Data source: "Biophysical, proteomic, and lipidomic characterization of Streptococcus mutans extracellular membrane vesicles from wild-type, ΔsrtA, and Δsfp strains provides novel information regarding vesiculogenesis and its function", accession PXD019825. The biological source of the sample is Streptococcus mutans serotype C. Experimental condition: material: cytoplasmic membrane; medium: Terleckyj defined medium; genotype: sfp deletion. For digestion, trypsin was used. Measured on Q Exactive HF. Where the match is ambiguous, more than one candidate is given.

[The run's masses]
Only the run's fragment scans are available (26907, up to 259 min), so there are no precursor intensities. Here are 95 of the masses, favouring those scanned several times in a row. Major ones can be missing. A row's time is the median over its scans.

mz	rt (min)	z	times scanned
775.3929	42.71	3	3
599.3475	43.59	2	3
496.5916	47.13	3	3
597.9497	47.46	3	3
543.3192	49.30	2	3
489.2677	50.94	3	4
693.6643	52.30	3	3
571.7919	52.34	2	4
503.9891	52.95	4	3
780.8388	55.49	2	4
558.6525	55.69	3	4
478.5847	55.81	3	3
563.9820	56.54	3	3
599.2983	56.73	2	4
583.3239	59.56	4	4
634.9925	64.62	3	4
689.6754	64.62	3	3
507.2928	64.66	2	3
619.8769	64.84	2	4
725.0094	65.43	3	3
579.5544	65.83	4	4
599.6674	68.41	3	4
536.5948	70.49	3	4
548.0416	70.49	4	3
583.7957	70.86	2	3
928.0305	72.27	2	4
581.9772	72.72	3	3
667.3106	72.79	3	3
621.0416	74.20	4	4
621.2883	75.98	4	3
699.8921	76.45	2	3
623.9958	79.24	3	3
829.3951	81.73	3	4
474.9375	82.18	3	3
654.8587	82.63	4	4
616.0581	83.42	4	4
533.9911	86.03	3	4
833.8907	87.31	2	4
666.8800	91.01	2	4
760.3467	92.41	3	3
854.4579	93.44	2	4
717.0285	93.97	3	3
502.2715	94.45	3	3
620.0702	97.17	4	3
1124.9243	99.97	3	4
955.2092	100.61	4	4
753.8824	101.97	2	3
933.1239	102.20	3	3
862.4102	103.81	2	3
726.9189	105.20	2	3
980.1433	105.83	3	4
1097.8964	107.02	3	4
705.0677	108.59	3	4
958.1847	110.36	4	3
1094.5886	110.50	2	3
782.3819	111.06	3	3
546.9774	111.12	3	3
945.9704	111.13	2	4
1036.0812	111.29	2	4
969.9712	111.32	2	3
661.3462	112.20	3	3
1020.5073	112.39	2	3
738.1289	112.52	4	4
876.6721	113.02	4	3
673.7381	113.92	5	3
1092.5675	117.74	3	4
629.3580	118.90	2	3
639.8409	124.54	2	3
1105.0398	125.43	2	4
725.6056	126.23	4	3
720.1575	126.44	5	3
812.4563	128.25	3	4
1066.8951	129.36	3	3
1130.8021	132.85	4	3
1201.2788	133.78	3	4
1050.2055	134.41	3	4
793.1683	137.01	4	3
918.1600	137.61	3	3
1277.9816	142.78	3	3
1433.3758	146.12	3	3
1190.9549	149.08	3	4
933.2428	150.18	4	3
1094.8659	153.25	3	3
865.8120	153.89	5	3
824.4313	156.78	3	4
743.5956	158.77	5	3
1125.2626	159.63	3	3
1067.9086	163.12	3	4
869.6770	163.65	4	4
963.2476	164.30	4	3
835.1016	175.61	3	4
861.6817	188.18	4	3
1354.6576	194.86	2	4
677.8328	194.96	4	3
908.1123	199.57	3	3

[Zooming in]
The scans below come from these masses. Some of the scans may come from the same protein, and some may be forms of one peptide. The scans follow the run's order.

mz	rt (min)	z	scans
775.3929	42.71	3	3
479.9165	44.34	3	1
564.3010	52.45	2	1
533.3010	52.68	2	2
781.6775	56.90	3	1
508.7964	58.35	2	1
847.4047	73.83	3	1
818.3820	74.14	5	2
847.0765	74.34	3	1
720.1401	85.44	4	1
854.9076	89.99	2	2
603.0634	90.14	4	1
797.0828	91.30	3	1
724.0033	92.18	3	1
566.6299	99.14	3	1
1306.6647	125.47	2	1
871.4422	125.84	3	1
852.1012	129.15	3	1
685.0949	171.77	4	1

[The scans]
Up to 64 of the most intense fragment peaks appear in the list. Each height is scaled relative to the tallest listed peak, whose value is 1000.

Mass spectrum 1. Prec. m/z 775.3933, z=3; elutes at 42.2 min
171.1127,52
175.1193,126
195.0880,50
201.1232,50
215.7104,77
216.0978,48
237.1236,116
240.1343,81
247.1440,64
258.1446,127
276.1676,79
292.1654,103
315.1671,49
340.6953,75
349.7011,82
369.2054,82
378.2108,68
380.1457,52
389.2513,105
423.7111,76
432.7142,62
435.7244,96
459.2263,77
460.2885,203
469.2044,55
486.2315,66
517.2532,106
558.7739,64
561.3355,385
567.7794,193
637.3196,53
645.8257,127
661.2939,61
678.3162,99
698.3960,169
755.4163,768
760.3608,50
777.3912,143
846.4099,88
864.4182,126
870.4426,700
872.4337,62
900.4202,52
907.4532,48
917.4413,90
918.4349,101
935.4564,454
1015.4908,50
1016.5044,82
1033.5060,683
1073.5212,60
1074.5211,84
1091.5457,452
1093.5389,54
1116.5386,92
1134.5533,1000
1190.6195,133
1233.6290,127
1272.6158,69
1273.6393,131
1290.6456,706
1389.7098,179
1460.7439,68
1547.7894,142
Call: none found

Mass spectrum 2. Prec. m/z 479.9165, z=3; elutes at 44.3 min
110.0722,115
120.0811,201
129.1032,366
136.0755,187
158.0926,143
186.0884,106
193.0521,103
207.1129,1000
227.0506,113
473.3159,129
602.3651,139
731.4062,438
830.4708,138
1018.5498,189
Call: SFNASTVEELGKR (90%)
From: DNA topoisomerase 4 subunit A (parC, Q8DTW6)
Marked peaks: a2+ (207.1129), y6+ (731.4062), imm F (120.0811), y9+ (1018.5498), y1-NH3+ (158.0926), y5+ (602.3651), y7+ (830.4708), y4+ (473.3159), int NA (186.0884)

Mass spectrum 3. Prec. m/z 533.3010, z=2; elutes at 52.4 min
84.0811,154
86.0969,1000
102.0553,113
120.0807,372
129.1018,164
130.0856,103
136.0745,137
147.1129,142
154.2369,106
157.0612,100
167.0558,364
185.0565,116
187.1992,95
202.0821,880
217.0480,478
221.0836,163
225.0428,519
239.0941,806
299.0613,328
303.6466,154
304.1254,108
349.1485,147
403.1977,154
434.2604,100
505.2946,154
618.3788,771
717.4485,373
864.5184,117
Call: SNFVLASSLK (99%)
From: BMP family protein (lpp, Q4U3W7)
Marked peaks: imm L/I (86.0969), b2+ (202.0821), y6+ (618.3788), y7+ (717.4485), imm F (120.0807), y1-H2O+ (129.1018), imm K-NH3 (84.0811), y5+ (505.2946), b3+ (349.1485), y1+ (147.1129), y8+ (864.5184), b2-NH3+ (185.0565), y1-NH3+ (130.0856), y4+ (434.2604)

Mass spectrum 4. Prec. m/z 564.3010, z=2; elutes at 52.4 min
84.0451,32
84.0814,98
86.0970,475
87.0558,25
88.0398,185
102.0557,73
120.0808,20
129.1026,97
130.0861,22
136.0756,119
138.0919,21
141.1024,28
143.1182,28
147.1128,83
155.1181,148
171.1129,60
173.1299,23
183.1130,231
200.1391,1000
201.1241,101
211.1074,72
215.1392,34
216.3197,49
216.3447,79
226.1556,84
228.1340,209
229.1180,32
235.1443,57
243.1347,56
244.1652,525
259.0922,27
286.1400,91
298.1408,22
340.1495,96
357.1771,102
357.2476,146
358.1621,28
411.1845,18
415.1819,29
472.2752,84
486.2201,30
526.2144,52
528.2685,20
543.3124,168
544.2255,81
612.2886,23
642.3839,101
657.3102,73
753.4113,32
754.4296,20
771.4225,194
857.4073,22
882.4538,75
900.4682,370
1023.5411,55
Call: NLEEVADLPK (99%)
From: Cation-transporting P-type ATPase (IGS65_000915, A0AAX1K2Q8)
Marked peaks: a2+ (200.1391), y2+ (244.1652), imm L/I (86.0970), y8+ (900.4682), b2+ (228.1340), y7+ (771.4225), imm D (88.0398), y5+ (543.3124), y3+ (357.2476), b3+ (357.1771), y6+ (642.3839), int EV-CO (201.1241), imm K-NH3 (84.0814), y1-H2O+ (129.1026), b3-NH3+ (340.1495), int VAD (286.1400), y2-H2O+ (226.1556), y4+ (472.2752), y1+ (147.1128), y8-H2O+ (882.4538), imm E (102.0557), b2-NH3+ (211.1074), int VA (171.1129), int LE (243.1347), int LE-CO (215.1392), int EV (229.1180), imm E-H2O (84.0451), y7-H2O+ (753.4113), b4+ (486.2201), int EVAD (415.1819), int VA-CO (143.1182), int EEV (358.1621), int EE (259.0922), a1+ (87.0558), y1-NH3+ (130.0861)

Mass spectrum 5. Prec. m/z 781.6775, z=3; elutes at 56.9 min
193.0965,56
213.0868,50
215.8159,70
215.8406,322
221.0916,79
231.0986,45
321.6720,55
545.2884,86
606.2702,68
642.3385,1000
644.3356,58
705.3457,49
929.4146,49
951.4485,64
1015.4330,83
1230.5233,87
Call: ETLIEMHGNNGSMDGDPPAAMR (60%); or none of these (40%)
From: DNA topoisomerase 4 subunit A (parC, Q8DTW6), if the peptide is right
Marked peaks: y6+ (642.3385), y5+ (545.2884), y6++ (321.6720), b2-H2O+ (213.0868), y9+ (929.4146), b2+ (231.0986)
Looks chimeric with: GYLSQYM[Oxidation]VTDNEK (2+, m/z 782.35): b2+ (221.0916), y5+ (606.2702), y6+ (705.3457), y8+ (1015.4330), y10+ (1230.5233)

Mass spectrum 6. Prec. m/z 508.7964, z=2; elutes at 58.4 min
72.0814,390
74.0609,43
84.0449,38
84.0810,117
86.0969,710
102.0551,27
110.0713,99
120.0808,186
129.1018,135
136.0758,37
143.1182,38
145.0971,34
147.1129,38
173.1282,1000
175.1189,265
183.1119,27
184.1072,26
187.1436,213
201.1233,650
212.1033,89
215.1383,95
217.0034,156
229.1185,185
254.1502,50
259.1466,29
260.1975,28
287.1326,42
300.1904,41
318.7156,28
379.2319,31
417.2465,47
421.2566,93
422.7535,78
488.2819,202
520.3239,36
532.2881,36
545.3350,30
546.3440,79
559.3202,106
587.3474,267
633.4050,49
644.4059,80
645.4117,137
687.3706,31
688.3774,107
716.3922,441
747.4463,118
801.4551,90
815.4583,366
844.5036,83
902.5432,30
Call: SLVEVALER selected as M+1 (99%)
From: ATP synthase subunit delta (atpH, P95786)
Marked peaks: a2+ (173.1282), imm L/I (86.0969), b2+ (201.1233), y6+ (716.3922), imm V (72.0814), y7+ (815.4583), y5+ (587.3474), y1+ (175.1189), y4+ (488.2819), int VE (229.1185), y3+ (417.2465), y2-NH3+ (287.1326), b3+ (300.1904), imm E-H2O (84.0449), b2-H2O+ (183.1119), imm E (102.0551)

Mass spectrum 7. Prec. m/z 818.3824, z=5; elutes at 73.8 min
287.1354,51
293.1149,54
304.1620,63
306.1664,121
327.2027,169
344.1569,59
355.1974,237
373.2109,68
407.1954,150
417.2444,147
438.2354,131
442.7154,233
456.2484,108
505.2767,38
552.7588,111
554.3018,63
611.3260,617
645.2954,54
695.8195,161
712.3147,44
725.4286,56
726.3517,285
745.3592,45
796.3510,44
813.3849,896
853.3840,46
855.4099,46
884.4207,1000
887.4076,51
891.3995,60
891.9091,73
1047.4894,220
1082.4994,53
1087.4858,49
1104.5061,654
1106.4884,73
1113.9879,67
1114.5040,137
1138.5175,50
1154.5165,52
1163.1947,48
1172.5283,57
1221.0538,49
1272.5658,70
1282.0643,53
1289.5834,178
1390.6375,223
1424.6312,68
Call: TGTLTQNEMTVNHVWTLNHEYEVTGQGYASDGHLER (90%)
From: Cation-transporting P-type ATPase (IGS65_000915, A0AAX1K2Q8)
Marked peaks: y8+ (884.4207), y7+ (813.3849), y10+ (1104.5061), y5+ (611.3260), y6+ (726.3517), b4-H2O+ (355.1974), y8++ (442.7154), y13+ (1390.6375), y9+ (1047.4894), y12+ (1289.5834), y13++ (695.8195), y7++ (407.1954), y3+ (417.2444), y5++ (306.1664), y10++ (552.7588), b5-H2O+ (456.2484), y16++ isotope (891.9091), b4+ (373.2109), y2+ (304.1620), y4+ (554.3018), y16++ (891.3995), int TQN (344.1569), y12++ (645.2954), int EY (293.1149), y2-NH3+ (287.1354), y10-NH3+ (1087.4858), y14++ (745.3592), y7-NH3+ (796.3510)

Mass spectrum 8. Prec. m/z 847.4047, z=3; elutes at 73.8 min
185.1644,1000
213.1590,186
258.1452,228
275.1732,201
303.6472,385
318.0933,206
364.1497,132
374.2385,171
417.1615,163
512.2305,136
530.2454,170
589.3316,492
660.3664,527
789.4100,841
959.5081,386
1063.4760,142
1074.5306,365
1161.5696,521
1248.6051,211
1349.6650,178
Call: LVSDDVYEAAQTSSN[Deamidated]GLEASQVQK (99%)
From: Cation-transporting P-type ATPase (IGS65_000915, A0AAX1K2Q8)
Marked peaks: a2+ (185.1644), y7+ (789.4100), y6+ (660.3664), y11+ (1161.5696), y5+ (589.3316), y9+ (959.5081), y10+ (1074.5306), y2-NH3+ (258.1452), y12+ (1248.6051), int SDD (318.0933), y2+ (275.1732), b2+ (213.1590), y13+ (1349.6650), y3+ (374.2385), b5+ (530.2454), int VSDD (417.1615), b10+ (1063.4760), b5-H2O+ (512.2305), int YEA (364.1497)

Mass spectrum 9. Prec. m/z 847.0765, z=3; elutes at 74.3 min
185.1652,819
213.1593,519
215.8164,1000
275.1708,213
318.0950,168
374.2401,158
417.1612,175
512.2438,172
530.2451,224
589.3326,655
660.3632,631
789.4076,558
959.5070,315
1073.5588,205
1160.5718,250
Relative to scan 8, the neutral mass is about 0.98 Da lighter. Shared peaks include that scan's b2+, b5+, y2+, y3+, y5+, y6+, y7+ and y9+. Shifted by that mass: that scan's y10+ to 1073.5588, y11+ to 1160.5718.
Call: LVSDDVYEAAQTSSNGLEASQVQK (90%)
From: Cation-transporting P-type ATPase (IGS65_000915, A0AAX1K2Q8)
Marked peaks: a2+ (185.1652), y5+ (589.3326), y6+ (660.3632), y7+ (789.4076), b2+ (213.1593), y9+ (959.5070), y11+ (1160.5718), b5+ (530.2451), y2+ (275.1708), y10+ (1073.5588), int VSDD (417.1612), int SDD (318.0950), y3+ (374.2401)

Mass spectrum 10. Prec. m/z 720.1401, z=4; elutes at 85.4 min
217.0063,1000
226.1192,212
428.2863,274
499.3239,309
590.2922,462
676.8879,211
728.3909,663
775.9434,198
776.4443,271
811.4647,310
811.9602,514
Call: YRVVTNLQALGHVVAVTGDGVNDAPALK (60%); or none of these (40%)
From: Cation-transporting P-type ATPase (IGS65_000915, A0AAX1K2Q8), if the peptide is right
Marked peaks: y7+ (728.3909), b15++ isotope (811.9602), b15++ (811.4647), y5+ (499.3239), y4+ (428.2863), b14++ isotope (776.4443), b14++ (775.9434)

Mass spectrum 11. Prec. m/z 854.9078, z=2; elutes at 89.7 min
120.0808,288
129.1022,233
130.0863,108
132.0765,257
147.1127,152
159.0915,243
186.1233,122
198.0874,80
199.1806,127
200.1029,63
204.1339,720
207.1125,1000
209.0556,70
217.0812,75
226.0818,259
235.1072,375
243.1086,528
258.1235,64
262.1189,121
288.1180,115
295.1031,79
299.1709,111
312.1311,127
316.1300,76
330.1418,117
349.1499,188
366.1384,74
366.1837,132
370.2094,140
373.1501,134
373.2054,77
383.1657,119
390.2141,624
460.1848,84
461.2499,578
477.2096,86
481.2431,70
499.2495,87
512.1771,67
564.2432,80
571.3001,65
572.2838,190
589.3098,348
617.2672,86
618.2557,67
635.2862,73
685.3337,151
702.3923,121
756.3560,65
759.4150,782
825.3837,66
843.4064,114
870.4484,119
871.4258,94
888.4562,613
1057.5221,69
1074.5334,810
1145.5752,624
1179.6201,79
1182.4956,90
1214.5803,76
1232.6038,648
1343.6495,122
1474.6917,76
Call: SFNQSAWEGLQAWGK (99%)
From: BMP family protein (lpp, Q4U3W7)
Marked peaks: a2+ (207.1125), y9+ (1074.5334), y7+ (759.4150), y2+ (204.1339), y11+ (1232.6038), y3+ (390.2141), y10+ (1145.5752), y8+ (888.4562), y4+ (461.2499), int NQ (243.1086), b2+ (235.1072), y5+ (589.3098), imm F (120.0808), imm W (159.0915), y1-H2O+ (129.1022), y5-NH3+ (572.2838), b3+ (349.1499), y1+ (147.1127), int GLQA (370.2094), int WEG (373.1501), int NQS-H2O (312.1311), y2-H2O+ (186.1233), y12-NH3+ (1343.6495), y6+ (702.3923), int FN (262.1189), y8-H2O+ (870.4484), int NQS (330.1418), int GLQ (299.1709), y1-NH3+ (130.0863), y8-NH3+ (871.4258), b4+ (477.2096), b6-H2O+ (617.2672), b4-NH3+ (460.1848), b5+ (564.2432), y13+ (1474.6917), int WE (316.1300), y11-H2O+ (1214.5803), b6-NH3+ (618.2557), int AW (258.1235), int QA (200.1029)

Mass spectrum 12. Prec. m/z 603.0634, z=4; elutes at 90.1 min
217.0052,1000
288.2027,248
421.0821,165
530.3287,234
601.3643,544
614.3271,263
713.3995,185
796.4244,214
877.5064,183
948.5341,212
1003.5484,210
Call: KNNVASVTFADNEAAYLAGIAAAK (90%)
From: BMP family protein (lpp, Q4U3W7)
Marked peaks: y7+ (601.3643), b6+ (614.3271), y6+ (530.3287), b8-H2O+ (796.4244), y10+ (948.5341), b7+ (713.3995), y9+ (877.5064)

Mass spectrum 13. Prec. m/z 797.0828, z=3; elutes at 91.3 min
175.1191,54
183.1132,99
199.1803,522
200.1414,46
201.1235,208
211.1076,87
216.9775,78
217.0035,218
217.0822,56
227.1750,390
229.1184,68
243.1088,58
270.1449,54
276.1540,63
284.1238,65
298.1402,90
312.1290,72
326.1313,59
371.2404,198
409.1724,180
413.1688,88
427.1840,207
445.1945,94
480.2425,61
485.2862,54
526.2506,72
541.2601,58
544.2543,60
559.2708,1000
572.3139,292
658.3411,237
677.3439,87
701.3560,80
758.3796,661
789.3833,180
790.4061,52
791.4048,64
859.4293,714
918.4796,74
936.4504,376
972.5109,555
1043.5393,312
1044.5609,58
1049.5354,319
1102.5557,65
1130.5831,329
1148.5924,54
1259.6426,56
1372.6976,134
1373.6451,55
Call: IIFSTDLQVNQSALTGESNPVR (99%)
From: Cation-transporting P-type ATPase (IGS65_000915, A0AAX1K2Q8)
Marked peaks: y8+ (859.4293), y7+ (758.3796), y9+ (972.5109), a2+ (199.1803), b2+ (227.1750), y11+ (1130.5831), y10+ (1043.5393), y5+ (572.3139), y3+ (371.2404), y13+ (1372.6976), b6+ (677.3439), y6+ (701.3560), b8+ (918.4796), p-NH3+++ (791.4048), int NQ (243.1088), int TD (217.0822), b11+ (1259.6426), y4+ (485.2862), y1+ (175.1191)
Looks chimeric with: EVDTVLFMVPADEK (2+, m/z 796.90): b2+ (229.1184), y2+ (276.1540), b4+ (445.1945), y5+ (559.2708), y6+ (658.3411), y7+ (789.3833), y8+ (936.4504), y9+ (1049.5354)

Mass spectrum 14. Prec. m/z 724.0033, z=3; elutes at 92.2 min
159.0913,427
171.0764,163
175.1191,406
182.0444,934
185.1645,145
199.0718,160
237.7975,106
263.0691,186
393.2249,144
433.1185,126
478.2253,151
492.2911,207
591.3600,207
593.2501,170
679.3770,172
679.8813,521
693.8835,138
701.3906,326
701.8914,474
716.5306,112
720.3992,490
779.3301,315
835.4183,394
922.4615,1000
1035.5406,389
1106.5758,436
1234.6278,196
Call: DM[Oxidation]SDDDLKQALSDEVVFAR (99%)
From: Cation-transporting P-type ATPase (IGS65_000915, A0AAX1K2Q8)
Marked peaks: y8+ (922.4615), y6+ (720.3992), y10+ (1106.5758), y1+ (175.1191), y7+ (835.4183), y9+ (1035.5406), y4+ (492.2911), y5+ (591.3600), y11+ (1234.6278), b2+ (263.0691), b2-CH4SO+ (199.0718), y3+ (393.2249), int SDDD (433.1185)

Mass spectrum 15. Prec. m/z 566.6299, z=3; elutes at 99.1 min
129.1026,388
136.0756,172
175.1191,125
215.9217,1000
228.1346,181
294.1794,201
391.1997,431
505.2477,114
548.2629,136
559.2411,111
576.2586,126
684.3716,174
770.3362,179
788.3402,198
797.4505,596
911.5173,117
Call: KDADEQTILNYLFK (90%)
From: DNA topoisomerase 4 subunit A (parC, Q8DTW6)
Marked peaks: y6+ (797.4505), int LNY (391.1997), y1-H2O+ (129.1026), y2+ (294.1794), b7+ (788.3402), b7-H2O+ (770.3362), y5+ (684.3716), imm Y (136.0756), b5+ (559.2411)

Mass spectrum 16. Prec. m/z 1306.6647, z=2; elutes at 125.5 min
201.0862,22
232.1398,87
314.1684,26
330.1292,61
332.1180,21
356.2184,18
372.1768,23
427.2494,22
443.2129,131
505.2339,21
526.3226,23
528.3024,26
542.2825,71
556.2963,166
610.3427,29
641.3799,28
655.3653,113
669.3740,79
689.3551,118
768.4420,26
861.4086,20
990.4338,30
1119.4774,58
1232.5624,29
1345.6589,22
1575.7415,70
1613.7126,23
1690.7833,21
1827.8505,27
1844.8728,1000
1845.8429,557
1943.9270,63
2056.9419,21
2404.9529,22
Call: ILAEELVPGDVMLIEEGDAISADGR (99%)
From: Cation-transporting P-type ATPase (IGS65_000915, A0AAX1K2Q8)
Marked peaks: y18+ (1844.8728), b5+ (556.2963), int LAEE (443.2129), y7+ (689.3551), y2+ (232.1398), b6+ (669.3740), y15+ (1575.7415), y19+ (1943.9270), int AEE (330.1292), y11+ (1119.4774), y10+ (990.4338), y12+ (1232.5624), a6+ (641.3799), y18-NH3+ (1827.8505), b7+ (768.4420), int LAE (314.1684), a5+ (528.3024), int EEL (372.1768), b4+ (427.2494), y13+ (1345.6589), int AE (201.0862), y16+ (1690.7833), y5+ (505.2339), y9+ (861.4086), int LIE (356.2184)

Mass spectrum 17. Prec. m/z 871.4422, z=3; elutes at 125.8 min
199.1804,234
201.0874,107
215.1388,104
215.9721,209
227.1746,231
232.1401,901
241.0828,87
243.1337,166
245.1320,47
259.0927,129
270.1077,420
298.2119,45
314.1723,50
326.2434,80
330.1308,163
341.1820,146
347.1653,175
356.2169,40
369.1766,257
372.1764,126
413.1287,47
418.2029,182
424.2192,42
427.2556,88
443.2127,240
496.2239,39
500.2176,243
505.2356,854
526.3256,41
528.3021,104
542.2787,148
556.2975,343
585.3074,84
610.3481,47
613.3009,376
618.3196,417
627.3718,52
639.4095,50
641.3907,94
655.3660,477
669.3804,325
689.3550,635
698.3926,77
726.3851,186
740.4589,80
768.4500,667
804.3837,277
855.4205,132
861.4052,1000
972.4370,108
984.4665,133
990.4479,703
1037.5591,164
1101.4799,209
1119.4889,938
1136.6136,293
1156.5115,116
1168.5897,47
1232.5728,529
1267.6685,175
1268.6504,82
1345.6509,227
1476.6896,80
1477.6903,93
Same neutral mass as scan 16, in a different charge state and at about the same time. Shared peaks include scan 16's y2+, y5+, y7+, y9+, y10+, y11+, y12+ and y13+.
Call: ILAEELVPGDVMLIEEGDAISADGR (99%)
From: Cation-transporting P-type ATPase (IGS65_000915, A0AAX1K2Q8)
Marked peaks: y9+ (861.4052), y11+ (1119.4889), y2+ (232.1401), y5+ (505.2356), y10+ (990.4479), b7+ (768.4500), y7+ (689.3550), y12+ (1232.5728), int PGD (270.1077), y6+ (618.3196), int PGDVML (613.3009), b5+ (556.2975), b6+ (669.3804), b11+ (1136.6136), y8+ (804.3837), int VPGD (369.1766), int PGDVM (500.2176), int LAEE (443.2127), a2+ (199.1804), b2+ (227.1746), y13+ (1345.6509), y11-H2O+ (1101.4799), y4+ (418.2029), y3+ (347.1653), b12+ (1267.6685), int EL (243.1337), b10+ (1037.5591), int AEE (330.1308), int EE (259.0927), int EEL (372.1764), y10-H2O+ (972.4370), int AE (201.0874), a5+ (528.3021), int EL-CO (215.1388), y14+ isotope (1477.6903), b4+ (427.2556), int EE-H2O (241.0828), a7+ (740.4589), y14+ (1476.6896), int LAE (314.1723), int ML (245.1320), b3+ (298.2119), int LIE (356.2169)

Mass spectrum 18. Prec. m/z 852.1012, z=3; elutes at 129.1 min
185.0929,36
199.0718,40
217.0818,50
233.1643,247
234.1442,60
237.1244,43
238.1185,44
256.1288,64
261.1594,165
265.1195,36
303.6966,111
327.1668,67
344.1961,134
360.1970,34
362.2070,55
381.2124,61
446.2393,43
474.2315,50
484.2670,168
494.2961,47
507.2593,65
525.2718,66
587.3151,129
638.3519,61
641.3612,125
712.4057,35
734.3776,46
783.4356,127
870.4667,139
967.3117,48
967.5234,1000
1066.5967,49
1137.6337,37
Call: FLTYIFNSNTSEAVPSAAFLFSK (99%)
From: Cation-transporting P-type ATPase (IGS65_000915, A0AAX1K2Q8)
Marked peaks: y9+ (967.5234), a2+ (233.1643), y9++ (484.2670), b2+ (261.1594), y8+ (870.4667), b3-H2O+ (344.1961), int PSAAFL (587.3151), y7+ (783.4356), y5+ (641.3612), int PSAA (327.1668), b4+ (525.2718), b4-H2O+ (507.2593), int PSA (256.1288), b5+ (638.3519), y3+ (381.2124), y2+ (234.1442), b3+ (362.2070), int PSAAF (474.2315), int SE (217.0818), y10+ (1066.5967), y4+ (494.2961), int PSA-H2O (238.1185), int TY-CO (237.1244), int SE-H2O (199.0718), y11+ (1137.6337), int TY (265.1195), int PS (185.0929), y6+ (712.4057)

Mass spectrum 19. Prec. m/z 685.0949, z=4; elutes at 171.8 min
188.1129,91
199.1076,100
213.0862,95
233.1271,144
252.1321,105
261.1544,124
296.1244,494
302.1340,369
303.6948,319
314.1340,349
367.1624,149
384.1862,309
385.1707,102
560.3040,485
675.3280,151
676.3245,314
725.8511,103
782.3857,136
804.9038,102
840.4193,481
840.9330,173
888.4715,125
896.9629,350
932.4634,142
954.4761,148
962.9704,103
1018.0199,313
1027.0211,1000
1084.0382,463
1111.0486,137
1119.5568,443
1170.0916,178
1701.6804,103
Call: no reliable match

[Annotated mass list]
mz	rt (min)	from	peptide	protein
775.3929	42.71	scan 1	not assigned	-
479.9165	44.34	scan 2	SFNASTVEELGKR	parC
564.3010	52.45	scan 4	NLEEVADLPK	Cation-transporting P-type ATPase (A0AAX1K2Q8)
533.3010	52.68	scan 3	SNFVLASSLK	lpp
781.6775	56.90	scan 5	ETLIEMHGNNGSMDGDPPAAMR (uncertain)	parC, if the peptide is right
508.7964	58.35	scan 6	SLVEVALER selected as M+1	atpH
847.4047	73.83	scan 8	LVSDDVYEAAQTSSN[Deamidated]GLEASQVQK	Cation-transporting P-type ATPase (A0AAX1K2Q8)
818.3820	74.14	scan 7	TGTLTQNEMTVNHVWTLNHEYEVTGQGYASDGHLER	Cation-transporting P-type ATPase (A0AAX1K2Q8)
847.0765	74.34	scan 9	LVSDDVYEAAQTSSNGLEASQVQK	Cation-transporting P-type ATPase (A0AAX1K2Q8)
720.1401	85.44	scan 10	YRVVTNLQALGHVVAVTGDGVNDAPALK (uncertain)	Cation-transporting P-type ATPase (A0AAX1K2Q8), if the peptide is right
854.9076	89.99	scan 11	SFNQSAWEGLQAWGK	lpp
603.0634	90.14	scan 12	KNNVASVTFADNEAAYLAGIAAAK	lpp
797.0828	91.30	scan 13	IIFSTDLQVNQSALTGESNPVR	Cation-transporting P-type ATPase (A0AAX1K2Q8)
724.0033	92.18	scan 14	DM[Oxidation]SDDDLKQALSDEVVFAR	Cation-transporting P-type ATPase (A0AAX1K2Q8)
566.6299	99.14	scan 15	KDADEQTILNYLFK	parC
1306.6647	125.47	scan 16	ILAEELVPGDVMLIEEGDAISADGR	Cation-transporting P-type ATPase (A0AAX1K2Q8)
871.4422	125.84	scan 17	ILAEELVPGDVMLIEEGDAISADGR	Cation-transporting P-type ATPase (A0AAX1K2Q8)
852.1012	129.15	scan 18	FLTYIFNSNTSEAVPSAAFLFSK	Cation-transporting P-type ATPase (A0AAX1K2Q8)
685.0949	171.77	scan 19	not assigned	-

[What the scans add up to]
- Scans 2 and 15: 2 peptides of DNA topoisomerase 4 subunit A (parC, Q8DTW6). These scans cover residues 304-317 and 519-531 of its 818 residues. Scan 5 may belong here too.
- Scans 3, 11 and 12: 3 peptides of BMP family protein (lpp, Q4U3W7). These scans cover residues 51-65, 134-157 and 275-284 of its 349 residues.
- Scans 4, 7, 8, 9, 13, 14, 16, 17 and 18: 7 peptides of Cation-transporting P-type ATPase (IGS65_000915, A0AAX1K2Q8). These scans cover residues 15-38, 135-181, 337-372, 525-534, 614-632 and 715-737 of its 930 residues. Scan 10 may belong here too.